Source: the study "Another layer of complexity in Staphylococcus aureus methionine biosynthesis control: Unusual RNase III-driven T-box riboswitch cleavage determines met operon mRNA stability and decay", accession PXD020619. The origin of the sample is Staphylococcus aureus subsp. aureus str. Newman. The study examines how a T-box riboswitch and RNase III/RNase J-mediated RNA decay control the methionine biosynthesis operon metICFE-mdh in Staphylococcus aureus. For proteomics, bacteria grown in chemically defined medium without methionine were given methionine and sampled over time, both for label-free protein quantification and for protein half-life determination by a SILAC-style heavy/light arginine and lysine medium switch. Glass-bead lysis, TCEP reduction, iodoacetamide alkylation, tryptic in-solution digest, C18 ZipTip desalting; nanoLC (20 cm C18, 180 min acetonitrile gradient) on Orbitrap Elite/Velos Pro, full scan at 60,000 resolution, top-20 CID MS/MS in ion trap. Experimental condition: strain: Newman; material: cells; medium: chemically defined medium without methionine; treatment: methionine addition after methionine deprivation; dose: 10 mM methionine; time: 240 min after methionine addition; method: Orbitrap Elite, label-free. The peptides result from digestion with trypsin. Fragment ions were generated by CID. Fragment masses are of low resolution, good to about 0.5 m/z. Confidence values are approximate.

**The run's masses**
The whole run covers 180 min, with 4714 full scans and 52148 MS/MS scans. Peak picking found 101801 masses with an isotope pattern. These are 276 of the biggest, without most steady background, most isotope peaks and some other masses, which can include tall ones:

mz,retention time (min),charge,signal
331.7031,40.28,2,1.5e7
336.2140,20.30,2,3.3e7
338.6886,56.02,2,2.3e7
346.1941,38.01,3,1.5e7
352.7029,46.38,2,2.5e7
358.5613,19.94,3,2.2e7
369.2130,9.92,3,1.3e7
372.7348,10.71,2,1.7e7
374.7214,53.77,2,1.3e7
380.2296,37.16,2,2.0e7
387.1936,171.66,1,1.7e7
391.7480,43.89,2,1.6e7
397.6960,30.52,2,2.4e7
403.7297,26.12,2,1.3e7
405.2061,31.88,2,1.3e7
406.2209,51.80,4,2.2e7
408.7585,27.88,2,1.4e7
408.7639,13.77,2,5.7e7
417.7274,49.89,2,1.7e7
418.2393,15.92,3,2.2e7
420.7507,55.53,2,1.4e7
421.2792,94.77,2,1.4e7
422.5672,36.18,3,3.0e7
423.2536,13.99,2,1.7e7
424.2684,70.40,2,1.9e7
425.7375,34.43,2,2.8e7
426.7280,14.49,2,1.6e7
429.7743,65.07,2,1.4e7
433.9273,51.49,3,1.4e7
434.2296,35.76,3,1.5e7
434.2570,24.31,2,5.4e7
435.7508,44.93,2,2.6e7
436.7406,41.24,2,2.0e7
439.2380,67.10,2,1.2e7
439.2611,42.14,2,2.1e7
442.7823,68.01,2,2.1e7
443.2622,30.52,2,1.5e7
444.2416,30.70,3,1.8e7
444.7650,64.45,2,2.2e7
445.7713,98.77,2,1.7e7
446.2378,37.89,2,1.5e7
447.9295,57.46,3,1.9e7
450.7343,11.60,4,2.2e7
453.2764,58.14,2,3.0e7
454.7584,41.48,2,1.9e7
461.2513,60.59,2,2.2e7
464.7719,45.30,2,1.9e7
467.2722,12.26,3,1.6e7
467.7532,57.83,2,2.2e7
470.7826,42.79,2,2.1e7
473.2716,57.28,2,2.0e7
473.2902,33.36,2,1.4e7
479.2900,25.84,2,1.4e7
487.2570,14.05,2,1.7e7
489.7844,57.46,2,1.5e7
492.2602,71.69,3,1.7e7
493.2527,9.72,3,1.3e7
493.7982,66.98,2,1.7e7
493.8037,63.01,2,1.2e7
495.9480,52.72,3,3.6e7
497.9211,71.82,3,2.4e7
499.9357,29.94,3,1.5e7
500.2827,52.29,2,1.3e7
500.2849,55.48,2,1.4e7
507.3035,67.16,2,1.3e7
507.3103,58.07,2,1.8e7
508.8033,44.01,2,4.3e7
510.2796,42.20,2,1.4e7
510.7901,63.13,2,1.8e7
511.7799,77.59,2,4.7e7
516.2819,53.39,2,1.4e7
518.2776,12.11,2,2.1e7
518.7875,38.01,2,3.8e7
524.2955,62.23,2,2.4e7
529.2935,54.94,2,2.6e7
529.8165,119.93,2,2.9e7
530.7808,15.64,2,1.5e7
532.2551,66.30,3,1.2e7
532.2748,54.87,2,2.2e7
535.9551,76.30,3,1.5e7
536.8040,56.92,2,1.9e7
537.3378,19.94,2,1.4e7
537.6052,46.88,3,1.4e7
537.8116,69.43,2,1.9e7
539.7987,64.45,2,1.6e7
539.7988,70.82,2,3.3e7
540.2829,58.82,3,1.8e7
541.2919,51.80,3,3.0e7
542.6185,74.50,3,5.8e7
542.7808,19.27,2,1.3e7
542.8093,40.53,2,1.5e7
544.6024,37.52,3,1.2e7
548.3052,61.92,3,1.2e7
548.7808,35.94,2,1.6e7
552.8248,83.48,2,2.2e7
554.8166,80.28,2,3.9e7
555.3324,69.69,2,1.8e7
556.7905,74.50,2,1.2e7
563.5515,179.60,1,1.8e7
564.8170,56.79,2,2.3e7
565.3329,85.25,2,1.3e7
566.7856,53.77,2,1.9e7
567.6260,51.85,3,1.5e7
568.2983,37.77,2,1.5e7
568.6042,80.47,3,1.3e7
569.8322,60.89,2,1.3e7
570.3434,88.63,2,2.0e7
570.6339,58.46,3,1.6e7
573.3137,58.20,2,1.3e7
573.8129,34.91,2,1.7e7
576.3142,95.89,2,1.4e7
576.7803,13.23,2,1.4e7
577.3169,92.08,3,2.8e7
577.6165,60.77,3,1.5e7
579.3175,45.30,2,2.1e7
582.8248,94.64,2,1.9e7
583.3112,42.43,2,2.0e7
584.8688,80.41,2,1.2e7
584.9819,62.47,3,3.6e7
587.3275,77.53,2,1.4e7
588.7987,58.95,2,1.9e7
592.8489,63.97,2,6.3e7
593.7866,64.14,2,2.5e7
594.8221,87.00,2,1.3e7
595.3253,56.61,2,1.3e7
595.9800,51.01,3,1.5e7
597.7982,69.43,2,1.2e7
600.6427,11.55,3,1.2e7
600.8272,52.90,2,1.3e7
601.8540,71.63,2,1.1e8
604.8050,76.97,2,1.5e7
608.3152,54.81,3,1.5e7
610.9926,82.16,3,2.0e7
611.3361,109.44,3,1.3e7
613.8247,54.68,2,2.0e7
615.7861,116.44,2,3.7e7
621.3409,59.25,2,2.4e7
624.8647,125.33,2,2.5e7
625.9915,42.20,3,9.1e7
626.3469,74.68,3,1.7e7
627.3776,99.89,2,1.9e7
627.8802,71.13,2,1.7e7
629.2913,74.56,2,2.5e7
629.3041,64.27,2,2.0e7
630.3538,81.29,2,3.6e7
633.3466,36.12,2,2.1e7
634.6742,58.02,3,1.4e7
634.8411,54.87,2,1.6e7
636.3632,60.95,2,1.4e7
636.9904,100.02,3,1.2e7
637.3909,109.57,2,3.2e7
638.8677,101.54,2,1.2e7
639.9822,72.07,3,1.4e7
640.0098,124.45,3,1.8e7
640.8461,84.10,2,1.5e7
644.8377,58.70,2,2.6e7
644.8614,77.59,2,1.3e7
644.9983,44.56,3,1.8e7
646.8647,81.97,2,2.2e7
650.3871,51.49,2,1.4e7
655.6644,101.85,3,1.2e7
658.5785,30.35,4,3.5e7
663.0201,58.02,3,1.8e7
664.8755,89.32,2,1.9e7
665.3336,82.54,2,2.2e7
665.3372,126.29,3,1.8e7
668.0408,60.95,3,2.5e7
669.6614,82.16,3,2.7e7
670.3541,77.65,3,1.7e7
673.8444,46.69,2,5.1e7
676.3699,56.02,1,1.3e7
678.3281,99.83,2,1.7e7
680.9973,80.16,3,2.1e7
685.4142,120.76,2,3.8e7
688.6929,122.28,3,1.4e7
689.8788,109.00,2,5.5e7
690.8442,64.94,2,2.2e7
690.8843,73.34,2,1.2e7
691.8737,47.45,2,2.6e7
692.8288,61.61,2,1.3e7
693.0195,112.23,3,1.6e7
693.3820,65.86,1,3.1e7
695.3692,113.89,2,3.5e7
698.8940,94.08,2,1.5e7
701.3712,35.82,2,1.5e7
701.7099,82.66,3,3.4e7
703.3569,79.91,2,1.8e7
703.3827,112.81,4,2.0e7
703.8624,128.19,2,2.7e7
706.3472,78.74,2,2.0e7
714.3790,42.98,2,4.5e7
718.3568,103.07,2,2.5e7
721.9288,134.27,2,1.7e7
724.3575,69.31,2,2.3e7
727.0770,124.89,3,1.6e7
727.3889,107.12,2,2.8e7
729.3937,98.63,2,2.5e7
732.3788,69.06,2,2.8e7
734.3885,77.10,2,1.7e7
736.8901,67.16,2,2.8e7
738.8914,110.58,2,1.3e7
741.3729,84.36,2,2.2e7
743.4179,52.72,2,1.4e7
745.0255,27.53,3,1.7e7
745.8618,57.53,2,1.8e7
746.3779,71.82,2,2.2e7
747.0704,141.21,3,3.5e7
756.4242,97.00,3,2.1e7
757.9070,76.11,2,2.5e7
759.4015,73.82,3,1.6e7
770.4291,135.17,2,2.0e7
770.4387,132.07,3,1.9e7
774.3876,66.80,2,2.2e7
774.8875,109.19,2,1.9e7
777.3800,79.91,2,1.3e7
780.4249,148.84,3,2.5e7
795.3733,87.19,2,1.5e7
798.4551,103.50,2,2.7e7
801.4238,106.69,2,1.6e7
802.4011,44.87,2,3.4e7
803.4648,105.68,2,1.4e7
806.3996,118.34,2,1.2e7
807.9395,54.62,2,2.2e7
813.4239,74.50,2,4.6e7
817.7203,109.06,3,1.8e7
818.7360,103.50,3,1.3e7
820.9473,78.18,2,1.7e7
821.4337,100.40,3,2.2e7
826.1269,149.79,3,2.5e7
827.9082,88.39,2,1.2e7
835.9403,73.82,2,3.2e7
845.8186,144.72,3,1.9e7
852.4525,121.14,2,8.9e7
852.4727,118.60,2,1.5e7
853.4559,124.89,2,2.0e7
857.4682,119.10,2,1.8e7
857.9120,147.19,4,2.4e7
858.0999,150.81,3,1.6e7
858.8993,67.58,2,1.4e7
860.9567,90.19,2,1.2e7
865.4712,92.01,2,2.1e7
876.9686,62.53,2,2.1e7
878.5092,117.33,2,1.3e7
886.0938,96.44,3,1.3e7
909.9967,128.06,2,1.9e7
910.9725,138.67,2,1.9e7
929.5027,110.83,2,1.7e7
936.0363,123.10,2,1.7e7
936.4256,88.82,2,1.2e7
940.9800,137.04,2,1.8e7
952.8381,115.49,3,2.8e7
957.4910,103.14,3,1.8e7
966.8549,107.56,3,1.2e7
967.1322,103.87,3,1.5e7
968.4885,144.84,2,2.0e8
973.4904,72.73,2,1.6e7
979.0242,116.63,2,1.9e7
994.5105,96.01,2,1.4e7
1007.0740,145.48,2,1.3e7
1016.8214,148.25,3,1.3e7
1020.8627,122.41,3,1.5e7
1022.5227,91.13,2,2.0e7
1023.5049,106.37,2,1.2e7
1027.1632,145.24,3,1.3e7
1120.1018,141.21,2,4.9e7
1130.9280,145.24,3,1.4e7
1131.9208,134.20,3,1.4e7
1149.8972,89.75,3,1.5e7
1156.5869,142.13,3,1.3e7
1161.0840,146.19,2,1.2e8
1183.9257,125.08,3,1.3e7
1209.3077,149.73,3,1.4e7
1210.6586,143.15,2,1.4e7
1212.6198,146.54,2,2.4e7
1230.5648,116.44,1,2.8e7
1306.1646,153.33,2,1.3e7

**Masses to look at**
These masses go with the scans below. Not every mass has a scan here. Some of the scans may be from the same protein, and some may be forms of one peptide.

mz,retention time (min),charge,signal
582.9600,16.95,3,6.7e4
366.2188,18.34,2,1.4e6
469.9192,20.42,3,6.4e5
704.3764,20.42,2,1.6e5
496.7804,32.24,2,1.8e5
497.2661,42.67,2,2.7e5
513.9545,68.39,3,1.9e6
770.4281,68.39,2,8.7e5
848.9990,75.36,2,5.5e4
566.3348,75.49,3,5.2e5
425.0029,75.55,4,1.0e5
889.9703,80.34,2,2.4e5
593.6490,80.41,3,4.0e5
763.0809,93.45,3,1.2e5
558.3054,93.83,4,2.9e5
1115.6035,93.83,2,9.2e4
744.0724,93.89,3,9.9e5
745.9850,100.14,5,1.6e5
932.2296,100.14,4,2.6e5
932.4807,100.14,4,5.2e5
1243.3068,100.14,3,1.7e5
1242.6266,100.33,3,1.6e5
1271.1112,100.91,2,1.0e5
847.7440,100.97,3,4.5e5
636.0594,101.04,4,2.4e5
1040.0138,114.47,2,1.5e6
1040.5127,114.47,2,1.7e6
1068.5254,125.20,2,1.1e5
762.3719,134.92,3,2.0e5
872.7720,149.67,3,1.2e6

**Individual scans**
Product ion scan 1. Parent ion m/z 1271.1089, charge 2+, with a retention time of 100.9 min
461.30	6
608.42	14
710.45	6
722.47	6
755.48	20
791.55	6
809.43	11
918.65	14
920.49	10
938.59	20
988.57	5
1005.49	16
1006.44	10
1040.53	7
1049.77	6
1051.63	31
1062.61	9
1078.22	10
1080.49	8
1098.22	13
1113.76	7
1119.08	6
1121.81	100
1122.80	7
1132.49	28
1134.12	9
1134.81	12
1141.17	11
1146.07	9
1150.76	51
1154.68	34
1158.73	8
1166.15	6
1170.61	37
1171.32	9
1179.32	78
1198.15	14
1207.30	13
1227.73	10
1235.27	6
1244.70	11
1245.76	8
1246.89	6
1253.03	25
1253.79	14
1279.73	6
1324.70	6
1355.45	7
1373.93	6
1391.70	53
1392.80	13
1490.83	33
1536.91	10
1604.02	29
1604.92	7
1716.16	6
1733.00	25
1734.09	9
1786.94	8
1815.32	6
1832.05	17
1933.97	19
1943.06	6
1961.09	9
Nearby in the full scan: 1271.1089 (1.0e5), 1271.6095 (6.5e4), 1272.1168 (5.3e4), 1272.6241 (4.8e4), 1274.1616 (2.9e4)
Leading candidate: SPDSGHEVELVKEESYFFNISK
Estimated confidence: 0.99
What each peak is: y4 = 461.30, y5 = 608.42, b7 = 710.45, y6 = 755.48, b8-H2O = 791.55, b8 = 809.43, y7 = 918.65, b9-H2O = 920.49, b9 = 938.59, y8-NH3 = 988.57, y8 = 1005.49, y8 M+1 = 1006.44, y17-H2O^2 = 1040.53, y17^2 = 1049.77, b10 = 1051.63, y18^2 = 1078.22, b19^2 = 1098.22, y19^2 = 1121.81, b11-H2O = 1132.49, y9 = 1134.81, b11 = 1150.76, b20^2 = 1154.68, y20^2 = 1179.32, b21^2 = 1198.15, y21^2 = 1227.73, y11-H2O = 1373.93, y11 = 1391.70, y11 M+1 = 1392.80, y12 = 1490.83, b14 = 1536.91, y13 = 1604.02, y13 M+1 = 1604.92, y14 = 1733.00, y14 M+1 = 1734.09, b16 = 1786.94, y15 = 1832.05, b17 = 1933.97, y16-H2O = 1943.06, y16 = 1961.09

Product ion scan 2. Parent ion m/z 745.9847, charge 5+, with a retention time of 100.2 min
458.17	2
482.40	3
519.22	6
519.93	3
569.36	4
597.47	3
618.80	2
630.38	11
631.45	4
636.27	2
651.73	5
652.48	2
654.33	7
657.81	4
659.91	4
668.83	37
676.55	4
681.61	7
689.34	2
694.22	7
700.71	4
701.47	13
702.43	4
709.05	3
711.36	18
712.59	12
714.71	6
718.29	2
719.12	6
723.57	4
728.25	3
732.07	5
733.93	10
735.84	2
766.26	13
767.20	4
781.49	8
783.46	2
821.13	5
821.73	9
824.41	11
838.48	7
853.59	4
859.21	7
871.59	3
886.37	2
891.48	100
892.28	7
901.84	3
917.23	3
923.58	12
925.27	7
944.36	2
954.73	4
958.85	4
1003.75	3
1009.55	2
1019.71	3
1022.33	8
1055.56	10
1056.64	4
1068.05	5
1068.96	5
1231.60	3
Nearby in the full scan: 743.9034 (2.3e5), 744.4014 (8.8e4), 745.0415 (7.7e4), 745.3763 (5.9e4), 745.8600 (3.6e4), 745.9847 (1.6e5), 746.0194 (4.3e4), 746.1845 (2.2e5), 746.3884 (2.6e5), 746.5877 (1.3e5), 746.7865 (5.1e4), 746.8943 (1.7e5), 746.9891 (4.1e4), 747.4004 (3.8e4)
Leading candidate: AKETFYITTPIYYPSGNLHIGHAYSTVAGDVIAR
Estimated confidence: 0.90
What each peak is: y6 = 630.38, y6 M+1 = 631.45, y7 = 701.47, y7 M+1 = 702.43, b7 = 853.59, y25^3 = 891.48, y20^2 = 1019.71, b18-NH3^2 = 1022.33, b9 = 1055.56, b9 M+1 = 1056.64, y21^2 = 1068.05

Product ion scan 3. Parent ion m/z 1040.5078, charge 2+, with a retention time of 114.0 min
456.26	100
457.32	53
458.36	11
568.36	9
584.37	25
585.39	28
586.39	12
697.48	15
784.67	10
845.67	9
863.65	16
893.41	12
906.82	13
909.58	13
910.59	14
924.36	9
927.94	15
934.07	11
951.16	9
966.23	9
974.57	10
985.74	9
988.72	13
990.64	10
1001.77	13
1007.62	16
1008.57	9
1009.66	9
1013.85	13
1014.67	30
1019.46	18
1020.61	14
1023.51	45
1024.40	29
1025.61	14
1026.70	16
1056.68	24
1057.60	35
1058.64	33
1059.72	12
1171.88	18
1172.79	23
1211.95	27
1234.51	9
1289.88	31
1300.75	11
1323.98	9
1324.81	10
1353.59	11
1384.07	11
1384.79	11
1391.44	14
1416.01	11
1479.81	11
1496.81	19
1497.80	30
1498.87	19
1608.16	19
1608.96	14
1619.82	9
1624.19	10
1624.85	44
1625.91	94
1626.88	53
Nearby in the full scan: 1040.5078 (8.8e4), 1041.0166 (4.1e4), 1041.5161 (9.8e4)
Leading candidate: LLEFYDQN(deam)PDFIQPPSR
Estimated confidence: 0.35
Could also be: LLEFYDQ(deam)NPDFIQPPSR (0.05)
What each peak is under the best match: y4 = 456.26, y5 = 584.37, y6 = 697.48, b7 = 909.58, y9 = 1056.68, b12-NH3 = 1479.81, b12 = 1496.81, b13 = 1624.85

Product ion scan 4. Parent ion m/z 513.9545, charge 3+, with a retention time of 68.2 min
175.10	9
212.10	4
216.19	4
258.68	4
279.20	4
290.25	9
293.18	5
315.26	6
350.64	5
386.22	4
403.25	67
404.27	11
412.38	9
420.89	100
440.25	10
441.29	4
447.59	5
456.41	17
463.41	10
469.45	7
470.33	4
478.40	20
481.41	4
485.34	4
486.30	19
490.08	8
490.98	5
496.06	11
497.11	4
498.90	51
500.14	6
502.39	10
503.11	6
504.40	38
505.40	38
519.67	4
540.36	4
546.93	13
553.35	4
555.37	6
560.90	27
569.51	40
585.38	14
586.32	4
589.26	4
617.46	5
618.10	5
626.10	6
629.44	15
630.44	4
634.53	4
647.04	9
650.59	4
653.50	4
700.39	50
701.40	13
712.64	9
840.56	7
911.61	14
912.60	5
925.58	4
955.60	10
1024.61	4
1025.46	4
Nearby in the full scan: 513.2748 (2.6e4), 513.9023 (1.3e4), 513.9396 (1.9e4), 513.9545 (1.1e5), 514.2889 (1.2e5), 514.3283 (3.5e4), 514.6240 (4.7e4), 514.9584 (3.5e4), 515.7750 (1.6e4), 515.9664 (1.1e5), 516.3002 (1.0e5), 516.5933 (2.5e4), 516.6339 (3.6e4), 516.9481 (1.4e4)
Leading candidate: SKGNVVDPNILIDR
Estimated confidence: 0.99
What each peak is: y1 = 175.10, b2 = 216.19, y4^2 = 258.68, y2 = 290.25, b6^2 = 293.18, y5^2 = 315.26, b7^2 = 350.64, y3-NH3 = 386.22, y3 = 403.25, y3 M+1 = 404.27, y7^2 = 420.89, b9^2 = 456.41, y8^2 = 478.40, b5 = 486.30, b11^2 = 569.51, b6 = 585.38, b6 M+1 = 586.32, y5 = 629.44, y5 M+1 = 630.44, y11^2 = 634.53, b7 = 700.39, b7 M+1 = 701.40, y7 = 840.56, b9 = 911.61, b9 M+1 = 912.60, y8 = 955.60, b10 = 1024.61

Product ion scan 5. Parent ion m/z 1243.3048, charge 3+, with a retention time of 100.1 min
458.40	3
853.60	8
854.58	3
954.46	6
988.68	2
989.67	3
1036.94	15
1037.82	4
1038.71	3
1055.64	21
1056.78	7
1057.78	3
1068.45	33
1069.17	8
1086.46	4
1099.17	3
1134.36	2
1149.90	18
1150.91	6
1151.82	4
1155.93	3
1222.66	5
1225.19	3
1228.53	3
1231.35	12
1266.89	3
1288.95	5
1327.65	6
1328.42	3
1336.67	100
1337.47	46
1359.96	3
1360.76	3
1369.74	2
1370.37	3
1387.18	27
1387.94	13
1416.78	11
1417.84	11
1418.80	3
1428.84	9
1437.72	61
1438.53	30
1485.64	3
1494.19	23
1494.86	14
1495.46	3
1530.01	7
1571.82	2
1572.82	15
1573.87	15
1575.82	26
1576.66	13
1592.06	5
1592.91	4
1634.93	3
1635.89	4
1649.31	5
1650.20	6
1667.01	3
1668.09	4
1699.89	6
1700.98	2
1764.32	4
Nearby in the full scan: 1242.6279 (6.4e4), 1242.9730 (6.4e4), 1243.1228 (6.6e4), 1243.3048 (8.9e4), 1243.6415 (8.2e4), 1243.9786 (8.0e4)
Leading candidate: AKETFYITTPIYYPSGN(deam)LHIGHAYSTVAGDVIAR as its M+1 isotope
Estimated confidence: 0.90
What each peak is: y4 = 458.40, b7 = 853.60, b7 M+1 = 854.58, b8 = 954.46, y10 = 988.68, b9 = 1055.64, b9 M+1 = 1056.78, y21^2 = 1068.45, y22^2 = 1149.90, b23^2 = 1288.95, y25^2 = 1336.67, b24^2 = 1370.37, y26^2 = 1387.18, y14 = 1416.78, y14 M+1 = 1417.84, b12 = 1428.84, y27^2 = 1437.72, y28^2 = 1494.19, y15 = 1530.01, y29^2 = 1575.82, y16 = 1667.01, y31^2 = 1699.89

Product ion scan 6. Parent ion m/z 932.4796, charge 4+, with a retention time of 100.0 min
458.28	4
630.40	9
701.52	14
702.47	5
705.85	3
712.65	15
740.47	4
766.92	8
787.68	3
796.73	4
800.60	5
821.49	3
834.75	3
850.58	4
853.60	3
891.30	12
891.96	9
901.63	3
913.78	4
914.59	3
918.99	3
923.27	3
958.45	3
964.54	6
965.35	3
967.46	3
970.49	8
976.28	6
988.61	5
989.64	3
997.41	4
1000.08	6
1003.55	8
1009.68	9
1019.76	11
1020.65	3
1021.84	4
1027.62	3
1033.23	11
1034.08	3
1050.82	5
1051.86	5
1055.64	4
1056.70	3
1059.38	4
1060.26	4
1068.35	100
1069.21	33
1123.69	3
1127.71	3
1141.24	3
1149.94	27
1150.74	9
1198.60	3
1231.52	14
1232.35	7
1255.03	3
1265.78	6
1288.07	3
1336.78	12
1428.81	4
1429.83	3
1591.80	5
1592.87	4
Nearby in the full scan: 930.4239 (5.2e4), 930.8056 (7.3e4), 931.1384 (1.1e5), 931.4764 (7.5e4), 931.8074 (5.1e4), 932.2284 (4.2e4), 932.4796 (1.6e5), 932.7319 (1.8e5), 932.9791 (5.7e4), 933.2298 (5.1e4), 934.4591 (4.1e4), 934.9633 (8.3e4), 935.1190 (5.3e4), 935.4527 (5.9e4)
Against scan 2, this peptide measures about 1.00 Da heavier. The peaks in common include scan 2's b7, b9, y6, y7 and y21^2.
Leading candidate: AKETFYITTPIYYPSGN(deam)LHIGHAYSTVAGDVIAR
Estimated confidence: 0.55
Could also be: AKETFYITTPIYYPSGNLHIGHAYSTVAGDVIAR as its M+1 isotope (0.15)
What each peak is under the best match: y4 = 458.28, y6 = 630.40, y7 = 701.52, y7 M+1 = 702.47, b6 = 740.47, y8 = 800.60, b7 = 853.60, y9 = 901.63, y10-H2O = 970.49, y10 = 988.61, y10 M+1 = 989.64, b27^3 = 1009.68, b28^3 = 1033.23, b9 = 1055.64, b9 M+1 = 1056.70, y21^2 = 1068.35, y22^2 = 1149.94, y23^2 = 1231.52, b11 = 1265.78, y25^2 = 1336.78, b12 = 1428.81, b12 M+1 = 1429.83, b13 = 1591.80, b13 M+1 = 1592.87

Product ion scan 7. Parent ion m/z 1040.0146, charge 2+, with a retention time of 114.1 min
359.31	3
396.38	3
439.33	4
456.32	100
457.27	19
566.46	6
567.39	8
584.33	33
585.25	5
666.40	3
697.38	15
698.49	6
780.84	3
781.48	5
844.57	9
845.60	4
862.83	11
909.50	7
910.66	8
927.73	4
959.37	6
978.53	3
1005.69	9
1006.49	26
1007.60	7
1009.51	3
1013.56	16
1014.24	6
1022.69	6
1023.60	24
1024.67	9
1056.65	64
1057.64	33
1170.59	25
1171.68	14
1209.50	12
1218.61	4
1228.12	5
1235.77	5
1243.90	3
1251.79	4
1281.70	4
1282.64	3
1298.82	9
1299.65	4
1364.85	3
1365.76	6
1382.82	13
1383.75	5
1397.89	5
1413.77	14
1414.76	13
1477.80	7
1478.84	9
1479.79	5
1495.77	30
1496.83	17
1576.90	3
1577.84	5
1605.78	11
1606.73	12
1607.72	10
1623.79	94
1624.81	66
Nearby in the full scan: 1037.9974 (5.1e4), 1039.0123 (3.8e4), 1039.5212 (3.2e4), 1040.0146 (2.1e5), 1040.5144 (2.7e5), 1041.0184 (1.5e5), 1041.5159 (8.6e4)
Leading candidate: LLEFYDQNPDFIQPPSR
Estimated confidence: 0.99
What each peak is: y3 = 359.31, y4-NH3 = 439.33, y4 = 456.32, y4 M+1 = 457.27, y5-H2O = 566.46, y5-NH3 = 567.39, y5 = 584.33, y5 M+1 = 585.25, b5 = 666.40, y6 = 697.38, y6 M+1 = 698.49, b6 = 781.48, y7 = 844.57, y7 M+1 = 845.60, y14^2 = 862.83, b7 = 909.50, b8-NH3 = 1006.49, b8-NH3 M+1 = 1007.60, b8 = 1023.60, b8 M+1 = 1024.67, y9 = 1056.65, y9 M+1 = 1057.64, y10 = 1170.59, y10 M+1 = 1171.68, b10-NH3 = 1218.61, y11-NH3 = 1281.70, y11-NH3 M+1 = 1282.64, y11 = 1298.82, y11 M+1 = 1299.65, b11-NH3 = 1365.76, b11 = 1382.82, b11 M+1 = 1383.75, y12 = 1413.77, y12 M+1 = 1414.76, b12-H2O = 1477.80, b12-NH3 = 1478.84, b12-NH3 M+1 = 1479.79, b12 = 1495.77, b12 M+1 = 1496.83, y13 = 1576.90, b13-H2O = 1605.78, b13-NH3 = 1606.73, b13-NH3 M+1 = 1607.72, b13 = 1623.79, b13 M+1 = 1624.81

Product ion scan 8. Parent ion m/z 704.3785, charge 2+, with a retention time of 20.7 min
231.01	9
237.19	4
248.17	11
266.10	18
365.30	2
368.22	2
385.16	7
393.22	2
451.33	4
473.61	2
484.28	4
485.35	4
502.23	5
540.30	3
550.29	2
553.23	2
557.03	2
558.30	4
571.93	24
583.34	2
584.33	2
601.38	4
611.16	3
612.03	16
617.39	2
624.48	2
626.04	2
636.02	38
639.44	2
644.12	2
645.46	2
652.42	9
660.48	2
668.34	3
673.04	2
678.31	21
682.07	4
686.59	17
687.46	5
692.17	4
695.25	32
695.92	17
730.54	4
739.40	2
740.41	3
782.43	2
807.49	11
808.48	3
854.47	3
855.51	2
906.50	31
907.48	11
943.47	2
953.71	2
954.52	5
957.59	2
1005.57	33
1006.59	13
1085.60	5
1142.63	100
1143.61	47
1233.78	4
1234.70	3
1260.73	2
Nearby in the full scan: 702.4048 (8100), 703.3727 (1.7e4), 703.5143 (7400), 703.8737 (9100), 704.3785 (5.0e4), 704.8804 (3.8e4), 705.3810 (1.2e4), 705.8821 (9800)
Leading candidate: HKHVVEQVFER
Estimated confidence: 0.99
What each peak is: b2-H2O = 248.17, b2 = 266.10, b3-H2O = 385.16, y3 = 451.33, b4-H2O = 484.28, b4 = 502.23, y4 = 550.29, y9^2 = 571.93, b5-H2O = 583.34, b5-NH3 = 584.33, b5 = 601.38, y10^2 = 636.02, y5 = 678.31, precursor-H2O^2 = 695.25, b6 = 730.54, y6 = 807.49, y6 M+1 = 808.48, y7 = 906.50, y7 M+1 = 907.48, b8 = 957.59, y8 = 1005.57, y8 M+1 = 1006.59, y9 = 1142.63, y9 M+1 = 1143.61, b10 = 1233.78, b10 M+1 = 1234.70

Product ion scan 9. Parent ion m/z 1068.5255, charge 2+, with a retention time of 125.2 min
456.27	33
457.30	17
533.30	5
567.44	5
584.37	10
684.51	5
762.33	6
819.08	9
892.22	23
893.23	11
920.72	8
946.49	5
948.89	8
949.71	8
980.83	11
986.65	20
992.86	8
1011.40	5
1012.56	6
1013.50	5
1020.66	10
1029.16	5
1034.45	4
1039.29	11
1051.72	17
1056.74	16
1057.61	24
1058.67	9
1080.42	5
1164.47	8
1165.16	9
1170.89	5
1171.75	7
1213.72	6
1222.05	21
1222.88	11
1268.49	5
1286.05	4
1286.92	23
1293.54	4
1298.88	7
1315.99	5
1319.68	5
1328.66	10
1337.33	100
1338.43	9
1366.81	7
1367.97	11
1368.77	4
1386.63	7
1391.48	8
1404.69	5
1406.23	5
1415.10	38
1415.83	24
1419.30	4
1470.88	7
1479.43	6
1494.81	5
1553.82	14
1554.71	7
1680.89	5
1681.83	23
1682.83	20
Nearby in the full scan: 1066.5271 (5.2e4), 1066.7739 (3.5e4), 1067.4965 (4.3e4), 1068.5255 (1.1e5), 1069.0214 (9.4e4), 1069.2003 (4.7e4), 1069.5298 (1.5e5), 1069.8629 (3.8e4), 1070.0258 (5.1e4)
Leading candidate: (cam)-LLEFYDQNPDFIQPPSR
Estimated confidence: 0.25
Could also be: LLEFYD(cam)QNPDFIQPPSR (0.10)
What each peak is under the best match: y4 = 456.27, y5-NH3 = 567.44, y5 = 584.37, y9 = 1056.74, b8 = 1080.42, y11 = 1298.88, b13 = 1680.89

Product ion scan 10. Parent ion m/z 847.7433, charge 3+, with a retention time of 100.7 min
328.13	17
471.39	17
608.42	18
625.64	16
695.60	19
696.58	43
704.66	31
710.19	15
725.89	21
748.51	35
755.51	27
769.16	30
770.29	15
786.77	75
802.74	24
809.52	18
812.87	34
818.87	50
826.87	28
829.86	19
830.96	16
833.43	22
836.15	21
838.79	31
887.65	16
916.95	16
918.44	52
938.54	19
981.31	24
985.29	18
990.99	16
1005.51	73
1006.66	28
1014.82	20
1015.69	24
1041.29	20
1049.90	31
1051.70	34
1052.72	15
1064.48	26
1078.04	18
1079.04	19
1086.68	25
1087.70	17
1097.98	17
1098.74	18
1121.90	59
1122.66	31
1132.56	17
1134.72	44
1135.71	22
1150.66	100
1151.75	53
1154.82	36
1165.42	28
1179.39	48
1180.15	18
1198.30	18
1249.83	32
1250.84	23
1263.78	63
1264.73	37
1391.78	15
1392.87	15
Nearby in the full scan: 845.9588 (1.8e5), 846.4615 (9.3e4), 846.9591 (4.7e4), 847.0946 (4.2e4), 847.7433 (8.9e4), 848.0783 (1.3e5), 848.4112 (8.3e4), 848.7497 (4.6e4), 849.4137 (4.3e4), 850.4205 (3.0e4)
Same neutral mass as scan 1, in a different charge state and at about the same time. The peaks in common include that scan's y7, y8, y9, y11, y17^2, y18^2, y19^2 and y20^2.
Leading candidate: SPDSGHEVELVKEESYFFNISK
Estimated confidence: 0.99
What each peak is: y5 = 608.42, b13-H2O^2 = 695.60, y11^2 = 696.58, b13^2 = 704.66, y19^3 = 748.51, y6 = 755.51, b14^2 = 769.16, y20^3 = 786.77, y13^2 = 802.74, b8 = 809.52, b15^2 = 812.87, y21^3 = 818.87, y15^2 = 916.95, y7 = 918.44, b9 = 938.54, y16^2 = 981.31, y8 = 1005.51, y8 M+1 = 1006.66, b18^2 = 1041.29, y17^2 = 1049.90, b10 = 1051.70, b10 M+1 = 1052.72, y18^2 = 1078.04, b19^2 = 1097.98, y19^2 = 1121.90, y9 = 1134.72, y9 M+1 = 1135.71, b11 = 1150.66, b11 M+1 = 1151.75, b20^2 = 1154.82, y20^2 = 1179.39, b21^2 = 1198.30, y10 = 1263.78, y10 M+1 = 1264.73, y11 = 1391.78, y11 M+1 = 1392.87

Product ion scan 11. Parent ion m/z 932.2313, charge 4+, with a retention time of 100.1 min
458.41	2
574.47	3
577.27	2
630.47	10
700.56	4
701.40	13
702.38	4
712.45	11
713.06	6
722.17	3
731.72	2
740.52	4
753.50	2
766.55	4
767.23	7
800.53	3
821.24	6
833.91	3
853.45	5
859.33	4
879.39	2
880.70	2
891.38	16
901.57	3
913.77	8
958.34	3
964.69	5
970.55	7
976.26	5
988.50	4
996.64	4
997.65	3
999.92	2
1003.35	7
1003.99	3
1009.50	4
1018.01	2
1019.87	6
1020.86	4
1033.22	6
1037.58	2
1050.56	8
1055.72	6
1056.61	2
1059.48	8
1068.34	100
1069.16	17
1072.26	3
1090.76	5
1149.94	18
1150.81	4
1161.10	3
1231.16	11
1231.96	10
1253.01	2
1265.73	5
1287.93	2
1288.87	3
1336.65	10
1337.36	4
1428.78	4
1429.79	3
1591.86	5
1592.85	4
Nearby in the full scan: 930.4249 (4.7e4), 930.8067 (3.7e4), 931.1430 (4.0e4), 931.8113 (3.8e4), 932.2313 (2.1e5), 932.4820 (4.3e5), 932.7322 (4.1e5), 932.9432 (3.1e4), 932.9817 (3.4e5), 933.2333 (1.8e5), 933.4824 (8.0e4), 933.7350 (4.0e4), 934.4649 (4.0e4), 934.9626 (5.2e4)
The same neutral mass as scan 2, at another charge and at about the same time. Recurring here: that scan's b7, b9, y6, y7, y21^2 and y25^3.
Leading candidate: AKETFYITTPIYYPSGNLHIGHAYSTVAGDVIAR
Estimated confidence: 0.99
What each peak is: y4 = 458.41, b5 = 577.27, y6 = 630.47, y7 = 701.40, y7 M+1 = 702.38, a6 or y21^3 = 712.45, b6 = 740.52, y8 = 800.53, b7 = 853.45, y25^3 = 891.38, y9 = 901.57, y10-H2O = 970.55, y10 = 988.50, b9-H2O = 1037.58, b9 = 1055.72, b9 M+1 = 1056.61, y21-NH3^2 or y21-H2O^2 = 1059.48, y21^2 = 1068.34, y22^2 = 1149.94, y23^2 = 1231.16, b11 = 1265.73, y25^2 = 1336.65, b12 = 1428.78, b12 M+1 = 1429.79, b13 = 1591.86, b13 M+1 = 1592.85

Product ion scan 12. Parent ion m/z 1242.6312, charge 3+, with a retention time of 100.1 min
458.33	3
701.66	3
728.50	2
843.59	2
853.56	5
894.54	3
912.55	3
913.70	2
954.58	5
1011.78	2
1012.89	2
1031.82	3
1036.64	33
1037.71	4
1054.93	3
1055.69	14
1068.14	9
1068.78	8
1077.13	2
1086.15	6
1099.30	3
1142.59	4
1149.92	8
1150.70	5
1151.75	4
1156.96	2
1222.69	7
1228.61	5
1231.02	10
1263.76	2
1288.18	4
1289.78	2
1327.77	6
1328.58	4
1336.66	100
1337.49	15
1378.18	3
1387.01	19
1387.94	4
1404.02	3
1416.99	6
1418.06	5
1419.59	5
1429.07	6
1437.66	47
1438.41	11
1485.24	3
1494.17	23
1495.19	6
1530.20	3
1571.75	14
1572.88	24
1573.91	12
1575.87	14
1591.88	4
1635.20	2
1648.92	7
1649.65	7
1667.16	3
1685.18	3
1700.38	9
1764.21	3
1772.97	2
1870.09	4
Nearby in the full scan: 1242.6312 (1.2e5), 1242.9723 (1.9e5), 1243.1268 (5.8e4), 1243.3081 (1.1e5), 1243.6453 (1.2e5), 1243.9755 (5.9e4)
The same neutral mass as scan 2, at another charge and at about the same time. Recurring here: scan 2's b7, b9, y7 and y21^2.
Leading candidate: AKETFYITTPIYYPSGNLHIGHAYSTVAGDVIAR
Estimated confidence: 0.90
What each peak is: y4 = 458.33, y7 = 701.66, b7 = 853.56, b8 = 954.58, b9 = 1055.69, y21^2 = 1068.14, b19^2 = 1099.30, y22^2 = 1149.92, y23^2 = 1231.02, y25^2 = 1336.66, y26^2 = 1387.01, y14 = 1416.99, y14 M+1 = 1418.06, y27^2 = 1437.66, y28^2 = 1494.17, b13 = 1591.88, b30^2 = 1635.20, y16 = 1667.16, y32^2 = 1764.21

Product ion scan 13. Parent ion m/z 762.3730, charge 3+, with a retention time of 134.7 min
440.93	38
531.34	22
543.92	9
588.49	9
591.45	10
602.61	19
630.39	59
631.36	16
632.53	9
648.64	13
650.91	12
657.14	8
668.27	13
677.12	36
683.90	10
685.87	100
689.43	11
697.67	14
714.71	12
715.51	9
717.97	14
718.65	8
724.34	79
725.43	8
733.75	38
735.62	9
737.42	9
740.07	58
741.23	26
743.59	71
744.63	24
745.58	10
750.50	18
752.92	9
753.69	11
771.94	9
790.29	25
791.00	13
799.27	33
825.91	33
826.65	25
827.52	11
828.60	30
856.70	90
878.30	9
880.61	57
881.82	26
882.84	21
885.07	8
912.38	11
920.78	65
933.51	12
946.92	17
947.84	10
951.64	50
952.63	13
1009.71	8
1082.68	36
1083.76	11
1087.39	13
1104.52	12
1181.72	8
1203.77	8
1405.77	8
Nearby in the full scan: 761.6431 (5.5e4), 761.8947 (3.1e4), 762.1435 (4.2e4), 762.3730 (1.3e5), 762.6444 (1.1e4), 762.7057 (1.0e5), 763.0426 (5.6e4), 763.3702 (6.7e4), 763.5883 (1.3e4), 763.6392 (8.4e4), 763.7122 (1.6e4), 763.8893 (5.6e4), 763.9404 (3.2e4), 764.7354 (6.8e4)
Leading candidate: DDSQKDMLGNVMAHLVENIR
Estimated confidence: 0.99
What each peak is: y7^2 = 440.93, y4 = 531.34, b10-H2O^2 = 543.92, y10^2 = 591.45, b11^2 = 602.61, y5 = 630.39, y5 M+1 = 631.36, y11^2 = 648.64, y17^3 = 657.14, y12^2 = 677.12, y18^3 = 685.87, b6 = 689.43, y19^3 = 724.34, y13^2 = 733.75, y6 = 743.59, y6 M+1 = 744.63, b14^2 = 771.94, y14^2 = 799.27, b15^2 = 828.60, y15^2 = 856.70, b16^2 = 878.30, y7 = 880.61, y16^2 = 920.78, b8 = 933.51, y8 = 951.64, y8 M+1 = 952.63, y9 = 1082.68, y9 M+1 = 1083.76, b10 = 1104.52, y10 = 1181.72, b11 = 1203.77, b13 = 1405.77

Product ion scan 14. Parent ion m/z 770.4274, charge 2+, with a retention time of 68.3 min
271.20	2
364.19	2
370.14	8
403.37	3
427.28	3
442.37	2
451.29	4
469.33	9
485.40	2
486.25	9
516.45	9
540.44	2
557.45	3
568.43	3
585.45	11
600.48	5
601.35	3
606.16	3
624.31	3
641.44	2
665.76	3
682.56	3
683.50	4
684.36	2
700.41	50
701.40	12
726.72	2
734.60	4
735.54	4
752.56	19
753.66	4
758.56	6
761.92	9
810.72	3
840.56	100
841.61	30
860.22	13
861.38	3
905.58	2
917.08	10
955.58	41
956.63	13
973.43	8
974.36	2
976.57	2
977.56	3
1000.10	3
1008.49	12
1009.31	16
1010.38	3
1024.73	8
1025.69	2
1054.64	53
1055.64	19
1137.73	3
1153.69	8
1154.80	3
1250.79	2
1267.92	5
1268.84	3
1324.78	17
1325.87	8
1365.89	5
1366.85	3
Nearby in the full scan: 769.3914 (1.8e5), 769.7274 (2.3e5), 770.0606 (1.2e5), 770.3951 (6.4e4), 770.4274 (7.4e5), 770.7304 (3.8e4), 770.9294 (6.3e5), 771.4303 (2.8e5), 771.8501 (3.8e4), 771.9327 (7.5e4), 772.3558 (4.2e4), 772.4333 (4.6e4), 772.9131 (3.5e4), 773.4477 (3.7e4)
Same neutral mass as scan 4, in a different charge state and at about the same time. Shared peaks include scan 4's b5, b6, b7, b10, y3, y7 and y8.
Leading candidate: SKGNVVDPNILIDR
Estimated confidence: 0.99
What each peak is: b4-NH3 = 370.14, y3 = 403.37, b5-NH3 = 469.33, b5 = 486.25, y4 = 516.45, a6 = 557.45, b6 = 585.45, b7-H2O = 682.56, b7 = 700.41, b7 M+1 = 701.40, y7 = 840.56, y7 M+1 = 841.61, y8 = 955.58, y8 M+1 = 956.63, b10 = 1024.73, b10 M+1 = 1025.69, y9 = 1054.64, y9 M+1 = 1055.64, b11 = 1137.73, y10 = 1153.69, y10 M+1 = 1154.80, b12 = 1250.79, y12 = 1324.78, y12 M+1 = 1325.87, b13 = 1365.89, b13 M+1 = 1366.85

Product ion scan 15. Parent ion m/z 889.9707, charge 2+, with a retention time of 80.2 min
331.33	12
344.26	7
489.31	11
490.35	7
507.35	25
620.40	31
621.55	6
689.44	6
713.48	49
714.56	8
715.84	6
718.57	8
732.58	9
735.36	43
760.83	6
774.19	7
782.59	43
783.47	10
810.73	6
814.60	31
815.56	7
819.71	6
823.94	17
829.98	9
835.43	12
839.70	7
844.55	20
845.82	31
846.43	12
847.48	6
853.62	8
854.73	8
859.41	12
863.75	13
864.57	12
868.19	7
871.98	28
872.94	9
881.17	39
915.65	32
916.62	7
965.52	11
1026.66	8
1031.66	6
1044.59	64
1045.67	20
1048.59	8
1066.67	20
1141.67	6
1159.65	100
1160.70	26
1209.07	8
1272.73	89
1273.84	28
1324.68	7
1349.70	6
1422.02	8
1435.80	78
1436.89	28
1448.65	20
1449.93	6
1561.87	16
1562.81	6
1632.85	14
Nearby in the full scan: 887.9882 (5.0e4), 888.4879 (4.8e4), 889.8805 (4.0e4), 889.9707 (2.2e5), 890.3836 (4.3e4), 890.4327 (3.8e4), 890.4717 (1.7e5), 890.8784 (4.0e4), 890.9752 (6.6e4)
Leading candidate: TNKYIDETTPWVLAK
Estimated confidence: 0.99
What each peak is: y3 = 331.33, b3 = 344.26, b4-H2O = 489.31, b4 = 507.35, b5 = 620.40, b5 M+1 = 621.55, y6 = 713.48, y6 M+1 = 714.56, y12^2 = 718.57, b6 = 735.36, y13^2 = 782.59, y7 = 814.60, y7 M+1 = 815.56, y14^2 = 839.70, b7-H2O = 846.43, precursor-H2O^2 = 881.17, y8 = 915.65, y8 M+1 = 916.62, b8 = 965.52, y9-H2O = 1026.66, y9 = 1044.59, y9 M+1 = 1045.67, b9-H2O = 1048.59, b9 = 1066.67, y10-H2O = 1141.67, y10 = 1159.65, y10 M+1 = 1160.70, y11 = 1272.73, y11 M+1 = 1273.84, b11 = 1349.70, y12 = 1435.80, y12 M+1 = 1436.89, b12 = 1448.65, b13 = 1561.87, b13 M+1 = 1562.81, b14 = 1632.85

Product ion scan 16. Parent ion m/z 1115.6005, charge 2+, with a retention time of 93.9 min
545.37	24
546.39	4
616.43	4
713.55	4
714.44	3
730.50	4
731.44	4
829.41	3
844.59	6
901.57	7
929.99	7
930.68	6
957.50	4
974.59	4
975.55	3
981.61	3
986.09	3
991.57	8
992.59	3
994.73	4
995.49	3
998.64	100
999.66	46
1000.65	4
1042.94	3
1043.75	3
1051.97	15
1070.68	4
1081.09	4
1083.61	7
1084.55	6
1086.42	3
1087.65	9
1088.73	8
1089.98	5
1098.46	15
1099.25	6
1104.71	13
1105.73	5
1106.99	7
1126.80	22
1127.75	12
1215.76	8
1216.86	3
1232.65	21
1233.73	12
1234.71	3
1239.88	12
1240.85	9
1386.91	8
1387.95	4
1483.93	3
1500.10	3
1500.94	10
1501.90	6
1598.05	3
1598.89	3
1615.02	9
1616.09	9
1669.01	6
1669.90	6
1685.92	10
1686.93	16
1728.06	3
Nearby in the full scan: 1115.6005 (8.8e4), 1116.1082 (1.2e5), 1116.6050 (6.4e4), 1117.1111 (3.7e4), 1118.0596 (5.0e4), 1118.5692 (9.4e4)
Leading candidate: KNEMINNFIKPGLADLAVSR
Estimated confidence: 0.99
What each peak is: y5 = 545.37, y5 M+1 = 546.39, b5 = 616.43, b6 = 730.50, y7 = 731.44, y9 = 901.57, b8-NH3 = 974.59, b8-NH3 M+1 = 975.55, y10-NH3 = 981.61, b8 = 991.57, b8 M+1 = 992.59, y18^2 = 994.73, y10 = 998.64, y10 M+1 = 999.66, y19^2 = 1051.97, b9-NH3 = 1087.65, b9-NH3 M+1 = 1088.73, b9 = 1104.71, b9 M+1 = 1105.73, y11 = 1126.80, y11 M+1 = 1127.75, b10-NH3 = 1215.76, b10-NH3 M+1 = 1216.86, b10 = 1232.65, b10 M+1 = 1233.73, y12 = 1239.88, y12 M+1 = 1240.85, y13 = 1386.91, y13 M+1 = 1387.95, y14-NH3 = 1483.93, y14 = 1500.94, y14 M+1 = 1501.90, y15-NH3 = 1598.05, y15-NH3 M+1 = 1598.89, y15 = 1615.02, y15 M+1 = 1616.09, b15-NH3 = 1669.01, b15-NH3 M+1 = 1669.90, b15 = 1685.92, y16 = 1728.06

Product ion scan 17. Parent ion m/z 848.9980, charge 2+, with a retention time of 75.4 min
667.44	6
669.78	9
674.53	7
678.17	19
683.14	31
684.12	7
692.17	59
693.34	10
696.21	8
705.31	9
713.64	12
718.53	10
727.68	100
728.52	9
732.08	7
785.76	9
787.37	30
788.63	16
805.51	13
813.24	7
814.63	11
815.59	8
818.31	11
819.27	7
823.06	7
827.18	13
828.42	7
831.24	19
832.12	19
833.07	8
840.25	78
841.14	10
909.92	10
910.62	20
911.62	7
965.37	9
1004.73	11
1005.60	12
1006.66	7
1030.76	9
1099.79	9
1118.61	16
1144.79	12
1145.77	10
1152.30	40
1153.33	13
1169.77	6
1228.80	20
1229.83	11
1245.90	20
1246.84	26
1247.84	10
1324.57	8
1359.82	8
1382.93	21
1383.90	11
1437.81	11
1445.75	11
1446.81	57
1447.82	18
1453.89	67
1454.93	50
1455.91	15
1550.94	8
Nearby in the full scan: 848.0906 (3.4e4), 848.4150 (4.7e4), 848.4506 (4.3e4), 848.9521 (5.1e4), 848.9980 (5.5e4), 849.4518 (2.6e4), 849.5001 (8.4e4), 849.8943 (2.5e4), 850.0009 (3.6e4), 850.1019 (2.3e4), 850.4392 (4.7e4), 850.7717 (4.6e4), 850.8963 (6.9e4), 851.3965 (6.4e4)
Leading candidate: YAAVLLRPFLTHAPK
Estimated confidence: 0.95
What each peak is: b12^2 = 692.17, b13^2 = 727.68, y13^2 = 732.08, precursor-H2O^2 = 840.25, y8 = 910.62, y8 M+1 = 911.62, b10 = 1144.79, b10 M+1 = 1145.77, b11-NH3 = 1228.80, b11-NH3 M+1 = 1229.83, b11 = 1245.90, b12 = 1382.93, b12 M+1 = 1383.90, b13 = 1453.89, b13 M+1 = 1454.93, b14 = 1550.94

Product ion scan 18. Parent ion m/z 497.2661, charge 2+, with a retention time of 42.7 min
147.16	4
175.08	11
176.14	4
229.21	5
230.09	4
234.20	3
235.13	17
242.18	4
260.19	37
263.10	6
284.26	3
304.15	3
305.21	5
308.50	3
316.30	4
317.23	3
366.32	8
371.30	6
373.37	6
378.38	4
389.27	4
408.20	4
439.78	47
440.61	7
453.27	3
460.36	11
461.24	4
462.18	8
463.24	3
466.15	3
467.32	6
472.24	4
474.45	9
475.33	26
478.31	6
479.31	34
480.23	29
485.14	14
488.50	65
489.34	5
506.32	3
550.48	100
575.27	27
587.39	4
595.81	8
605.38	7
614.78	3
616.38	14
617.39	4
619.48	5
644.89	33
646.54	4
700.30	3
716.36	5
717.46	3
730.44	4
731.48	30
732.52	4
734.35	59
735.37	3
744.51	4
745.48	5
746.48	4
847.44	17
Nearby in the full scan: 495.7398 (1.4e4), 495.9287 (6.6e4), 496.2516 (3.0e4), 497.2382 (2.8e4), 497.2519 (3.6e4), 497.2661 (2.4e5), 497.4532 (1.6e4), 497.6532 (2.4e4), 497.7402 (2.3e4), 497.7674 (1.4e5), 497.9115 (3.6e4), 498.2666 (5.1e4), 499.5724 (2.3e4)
Leading candidate: DFDKVEIK
Estimated confidence: 0.99
What each peak is: y1 = 147.16, a2 = 235.13, y2-H2O = 242.18, y2 = 260.19, b2 = 263.10, y3-H2O = 371.30, y3 = 389.27, y7^2 = 439.78, precursor-H2O^2 = 488.50, b4 = 506.32, b5-H2O = 587.39, b5 = 605.38, y5 = 616.38, y5 M+1 = 617.39, b6-H2O = 716.36, y6 = 731.48, y6 M+1 = 732.52, b6 = 734.35, b6 M+1 = 735.37, b7 = 847.44

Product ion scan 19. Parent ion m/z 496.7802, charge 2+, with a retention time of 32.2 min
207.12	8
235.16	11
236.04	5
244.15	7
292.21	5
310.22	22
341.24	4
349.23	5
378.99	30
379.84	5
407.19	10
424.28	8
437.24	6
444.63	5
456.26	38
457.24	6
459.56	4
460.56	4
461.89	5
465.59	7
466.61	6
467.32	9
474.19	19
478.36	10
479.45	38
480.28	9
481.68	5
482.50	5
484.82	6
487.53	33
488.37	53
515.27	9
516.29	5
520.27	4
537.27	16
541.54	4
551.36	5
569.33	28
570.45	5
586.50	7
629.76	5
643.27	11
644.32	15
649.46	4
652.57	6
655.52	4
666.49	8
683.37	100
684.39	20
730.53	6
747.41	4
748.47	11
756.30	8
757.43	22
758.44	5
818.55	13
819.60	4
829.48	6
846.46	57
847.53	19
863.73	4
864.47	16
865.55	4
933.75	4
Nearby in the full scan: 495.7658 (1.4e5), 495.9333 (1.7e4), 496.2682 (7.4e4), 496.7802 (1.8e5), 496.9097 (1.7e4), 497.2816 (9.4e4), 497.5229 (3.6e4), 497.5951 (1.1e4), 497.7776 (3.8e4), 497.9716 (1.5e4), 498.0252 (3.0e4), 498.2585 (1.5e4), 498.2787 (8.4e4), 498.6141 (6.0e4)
Leading candidate: AGDVIARYK
Estimated confidence: 0.75
What each peak is: b3 = 244.15, y2-H2O = 292.21, y2 = 310.22, b5 = 456.26, b5 M+1 = 457.24, precursor-H2O^2 = 487.53, y4-NH3 = 520.27, y4 = 537.27, b7 = 683.37, b7 M+1 = 684.39, b8-NH3 = 829.48, b8 = 846.46, b8 M+1 = 847.53, y7 = 864.47, y7 M+1 = 865.55

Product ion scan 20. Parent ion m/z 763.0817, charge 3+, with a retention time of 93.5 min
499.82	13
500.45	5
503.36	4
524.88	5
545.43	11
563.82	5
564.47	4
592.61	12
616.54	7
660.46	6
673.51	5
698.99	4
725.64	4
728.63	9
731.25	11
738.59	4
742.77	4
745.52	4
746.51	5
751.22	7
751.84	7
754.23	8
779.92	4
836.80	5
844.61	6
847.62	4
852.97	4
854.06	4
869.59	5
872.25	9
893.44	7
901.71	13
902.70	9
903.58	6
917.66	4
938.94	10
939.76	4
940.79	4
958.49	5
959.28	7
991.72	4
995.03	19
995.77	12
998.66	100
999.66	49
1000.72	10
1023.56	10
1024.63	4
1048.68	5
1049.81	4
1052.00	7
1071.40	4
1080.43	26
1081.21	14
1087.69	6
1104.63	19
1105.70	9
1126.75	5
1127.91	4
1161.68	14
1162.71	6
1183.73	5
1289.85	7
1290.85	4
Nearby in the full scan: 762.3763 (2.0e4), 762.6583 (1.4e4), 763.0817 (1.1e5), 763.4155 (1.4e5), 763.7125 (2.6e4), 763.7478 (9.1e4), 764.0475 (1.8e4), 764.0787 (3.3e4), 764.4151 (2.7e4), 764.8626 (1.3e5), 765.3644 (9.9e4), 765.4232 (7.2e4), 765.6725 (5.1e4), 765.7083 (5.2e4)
Against scan 16, the neutral mass is about 57.04 Da heavier. The peaks in common include that scan's b5, b8, b9, y5, y7, y9 and y10. Moved by the same mass, divided by the ion's charge: that scan's b10 to 1289.85, y11 to 1183.73, y19^2 to 1080.43.
Leading candidate: KNEMINNFIK(cam)PGLADLAVSR
Estimated confidence: 0.50
Could also be: KNEM(cam)INNFIKPGLADLAVSR (0.10)
What each peak is under the best match: y10^2 = 499.82, b4 = 503.36, y5 = 545.43, y11^2 = 592.61, b5 = 616.54, y6 = 660.46, y7 = 731.25, b15^2 = 872.25, y9 = 901.71, y9 M+1 = 902.70, b8 = 991.72, y10 = 998.66, y10 M+1 = 999.66, y19^2 = 1080.43, b9 = 1104.63, b9 M+1 = 1105.70, y11 = 1183.73, b10 = 1289.85, b10 M+1 = 1290.85

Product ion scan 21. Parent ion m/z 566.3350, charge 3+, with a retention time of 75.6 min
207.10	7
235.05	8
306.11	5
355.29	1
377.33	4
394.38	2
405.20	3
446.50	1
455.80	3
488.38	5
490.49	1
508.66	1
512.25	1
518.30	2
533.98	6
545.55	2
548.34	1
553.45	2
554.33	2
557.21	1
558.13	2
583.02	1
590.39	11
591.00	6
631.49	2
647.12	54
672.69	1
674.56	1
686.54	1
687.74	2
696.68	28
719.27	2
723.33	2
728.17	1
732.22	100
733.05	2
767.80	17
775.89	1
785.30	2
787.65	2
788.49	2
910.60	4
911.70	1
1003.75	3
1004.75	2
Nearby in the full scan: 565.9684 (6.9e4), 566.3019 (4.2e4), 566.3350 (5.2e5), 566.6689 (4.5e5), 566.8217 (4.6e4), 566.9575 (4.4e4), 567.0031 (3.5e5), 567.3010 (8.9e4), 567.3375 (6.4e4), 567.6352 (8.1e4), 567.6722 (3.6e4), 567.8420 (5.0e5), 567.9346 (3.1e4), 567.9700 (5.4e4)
Leading candidate: YAAVLLRPFLTHAPK
Estimated confidence: 0.99
What each peak is: a2 = 207.10, b2 = 235.05, b3 = 306.11, a4 = 377.33, b7^2 = 394.38, b4 = 405.20, y8^2 = 455.80, y13^3 = 488.38, y9^2 = 533.98, y10^2 = 590.39, b6 = 631.49, y11^2 = 647.12, y12^2 = 696.68, y13^2 = 732.22, y14^2 = 767.80, y8 = 910.60, y8 M+1 = 911.70

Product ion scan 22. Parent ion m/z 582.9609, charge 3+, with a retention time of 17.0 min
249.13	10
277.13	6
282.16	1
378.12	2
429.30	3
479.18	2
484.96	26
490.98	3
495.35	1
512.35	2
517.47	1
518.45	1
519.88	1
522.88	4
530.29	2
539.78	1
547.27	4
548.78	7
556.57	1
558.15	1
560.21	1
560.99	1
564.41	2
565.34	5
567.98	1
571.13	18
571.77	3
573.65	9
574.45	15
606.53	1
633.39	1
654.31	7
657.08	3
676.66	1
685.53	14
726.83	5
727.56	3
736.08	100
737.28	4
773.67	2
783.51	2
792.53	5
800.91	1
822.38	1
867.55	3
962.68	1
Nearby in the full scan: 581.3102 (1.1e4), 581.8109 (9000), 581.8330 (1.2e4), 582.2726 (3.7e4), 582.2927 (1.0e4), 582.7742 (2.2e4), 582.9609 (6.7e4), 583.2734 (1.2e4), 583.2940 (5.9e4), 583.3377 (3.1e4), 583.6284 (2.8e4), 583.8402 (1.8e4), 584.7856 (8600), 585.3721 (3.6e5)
Leading candidate: YLTGTDEHGQKIQEK
Estimated confidence: 0.99
What each peak is: a2 = 249.13, b2 = 277.13, y9^2 = 548.78, y11^2 = 657.08, y12^2 = 685.53, y13-H2O^2 = 726.83, y13^2 = 736.08, y14-H2O^2 = 783.51

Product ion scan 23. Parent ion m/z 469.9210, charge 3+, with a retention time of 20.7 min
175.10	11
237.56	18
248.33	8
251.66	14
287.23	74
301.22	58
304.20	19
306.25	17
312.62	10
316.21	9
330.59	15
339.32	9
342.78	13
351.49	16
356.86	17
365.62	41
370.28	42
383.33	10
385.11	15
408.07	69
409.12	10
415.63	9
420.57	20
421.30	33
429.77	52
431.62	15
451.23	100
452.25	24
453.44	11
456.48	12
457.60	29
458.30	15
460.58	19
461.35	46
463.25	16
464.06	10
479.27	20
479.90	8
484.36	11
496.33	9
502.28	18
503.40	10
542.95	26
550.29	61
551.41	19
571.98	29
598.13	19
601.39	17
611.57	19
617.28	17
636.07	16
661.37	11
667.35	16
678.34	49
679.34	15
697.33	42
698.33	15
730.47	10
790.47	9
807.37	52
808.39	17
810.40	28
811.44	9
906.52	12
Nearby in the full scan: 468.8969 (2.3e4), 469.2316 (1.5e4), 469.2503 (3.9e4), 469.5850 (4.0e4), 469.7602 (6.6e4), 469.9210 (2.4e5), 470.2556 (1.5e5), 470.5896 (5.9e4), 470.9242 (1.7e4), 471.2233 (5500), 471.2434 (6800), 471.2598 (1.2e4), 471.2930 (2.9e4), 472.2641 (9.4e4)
Same neutral mass as scan 8, in a different charge state and at about the same time. Shared peaks include that scan's b6, y3, y4, y5, y6, y7, y9^2 and y10^2.
Leading candidate: HKHVVEQVFER
Estimated confidence: 0.99
What each peak is: y1 = 175.10, b4^2 = 251.66, b5^2 = 301.22, y2 = 304.20, b6-H2O^2 = 356.86, b6^2 = 365.62, b7^2 = 429.77, y3 = 451.23, y3 M+1 = 452.25, b8^2 = 479.27, b4 = 502.28, y4 = 550.29, y4 M+1 = 551.41, y9^2 = 571.98, b5 = 601.39, b10^2 = 617.28, y10^2 = 636.07, y5-NH3 = 661.37, y5 = 678.34, y5 M+1 = 679.34, b6 = 730.47, y6 = 807.37, y6 M+1 = 808.39, y7 = 906.52

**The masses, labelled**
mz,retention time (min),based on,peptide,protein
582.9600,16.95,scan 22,YLTGTDEHGQKIQEK,metG
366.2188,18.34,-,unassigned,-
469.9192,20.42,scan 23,HKHVVEQVFER,metG
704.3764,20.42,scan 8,HKHVVEQVFER,metG
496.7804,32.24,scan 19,AGDVIARYK (uncertain),"metG, if the peptide is right"
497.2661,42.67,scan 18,DFDKVEIK,metG
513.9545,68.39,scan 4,SKGNVVDPNILIDR,metG
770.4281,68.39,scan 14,SKGNVVDPNILIDR,metG
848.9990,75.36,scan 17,YAAVLLRPFLTHAPK,metG
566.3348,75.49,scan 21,YAAVLLRPFLTHAPK,metG
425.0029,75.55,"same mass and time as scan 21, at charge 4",YAAVLLRPFLTHAPK,metG
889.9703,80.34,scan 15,TNKYIDETTPWVLAK,metG
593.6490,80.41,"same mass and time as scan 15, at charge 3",TNKYIDETTPWVLAK,metG
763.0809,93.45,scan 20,KNEMINNFIK(cam)PGLADLAVSR (uncertain),"metG, if the peptide is right"
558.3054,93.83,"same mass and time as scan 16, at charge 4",KNEMINNFIKPGLADLAVSR,metG
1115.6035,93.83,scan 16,KNEMINNFIKPGLADLAVSR,metG
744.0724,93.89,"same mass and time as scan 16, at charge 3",KNEMINNFIKPGLADLAVSR,metG
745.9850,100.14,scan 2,AKETFYITTPIYYPSGNLHIGHAYSTVAGDVIAR,metG
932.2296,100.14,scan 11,AKETFYITTPIYYPSGNLHIGHAYSTVAGDVIAR,metG
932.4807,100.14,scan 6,AKETFYITTPIYYPSGN(deam)LHIGHAYSTVAGDVIAR (uncertain),"metG, if the peptide is right"
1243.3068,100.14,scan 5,AKETFYITTPIYYPSGN(deam)LHIGHAYSTVAGDVIAR as its M+1 isotope,metG
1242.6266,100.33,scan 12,AKETFYITTPIYYPSGNLHIGHAYSTVAGDVIAR,metG
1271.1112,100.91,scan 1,SPDSGHEVELVKEESYFFNISK,metG
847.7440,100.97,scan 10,SPDSGHEVELVKEESYFFNISK,metG
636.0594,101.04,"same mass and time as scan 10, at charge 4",SPDSGHEVELVKEESYFFNISK,metG
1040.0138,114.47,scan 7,LLEFYDQNPDFIQPPSR,metG
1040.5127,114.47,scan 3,LLEFYDQN(deam)PDFIQPPSR (only a guess),"metG, if the peptide is right"
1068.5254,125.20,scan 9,(cam)-LLEFYDQNPDFIQPPSR (only a guess),"metG, if the peptide is right"
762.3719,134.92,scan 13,DDSQKDMLGNVMAHLVENIR,metG
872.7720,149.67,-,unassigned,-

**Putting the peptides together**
- Scans 1, 2, 4, 5, 7, 8, 10, 11, 12, 13, 14, 15, 16, 17, 18, 21, 22 and 23: 11 peptides of Methionine--tRNA ligase (metG, P67578). These scans cover residues 2-35, 46-60, 101-111, 155-176, 181-217, 312-325, 431-480 and 557-564 of its 657 residues. Scans 3, 6, 9, 19 and 20 may belong here too.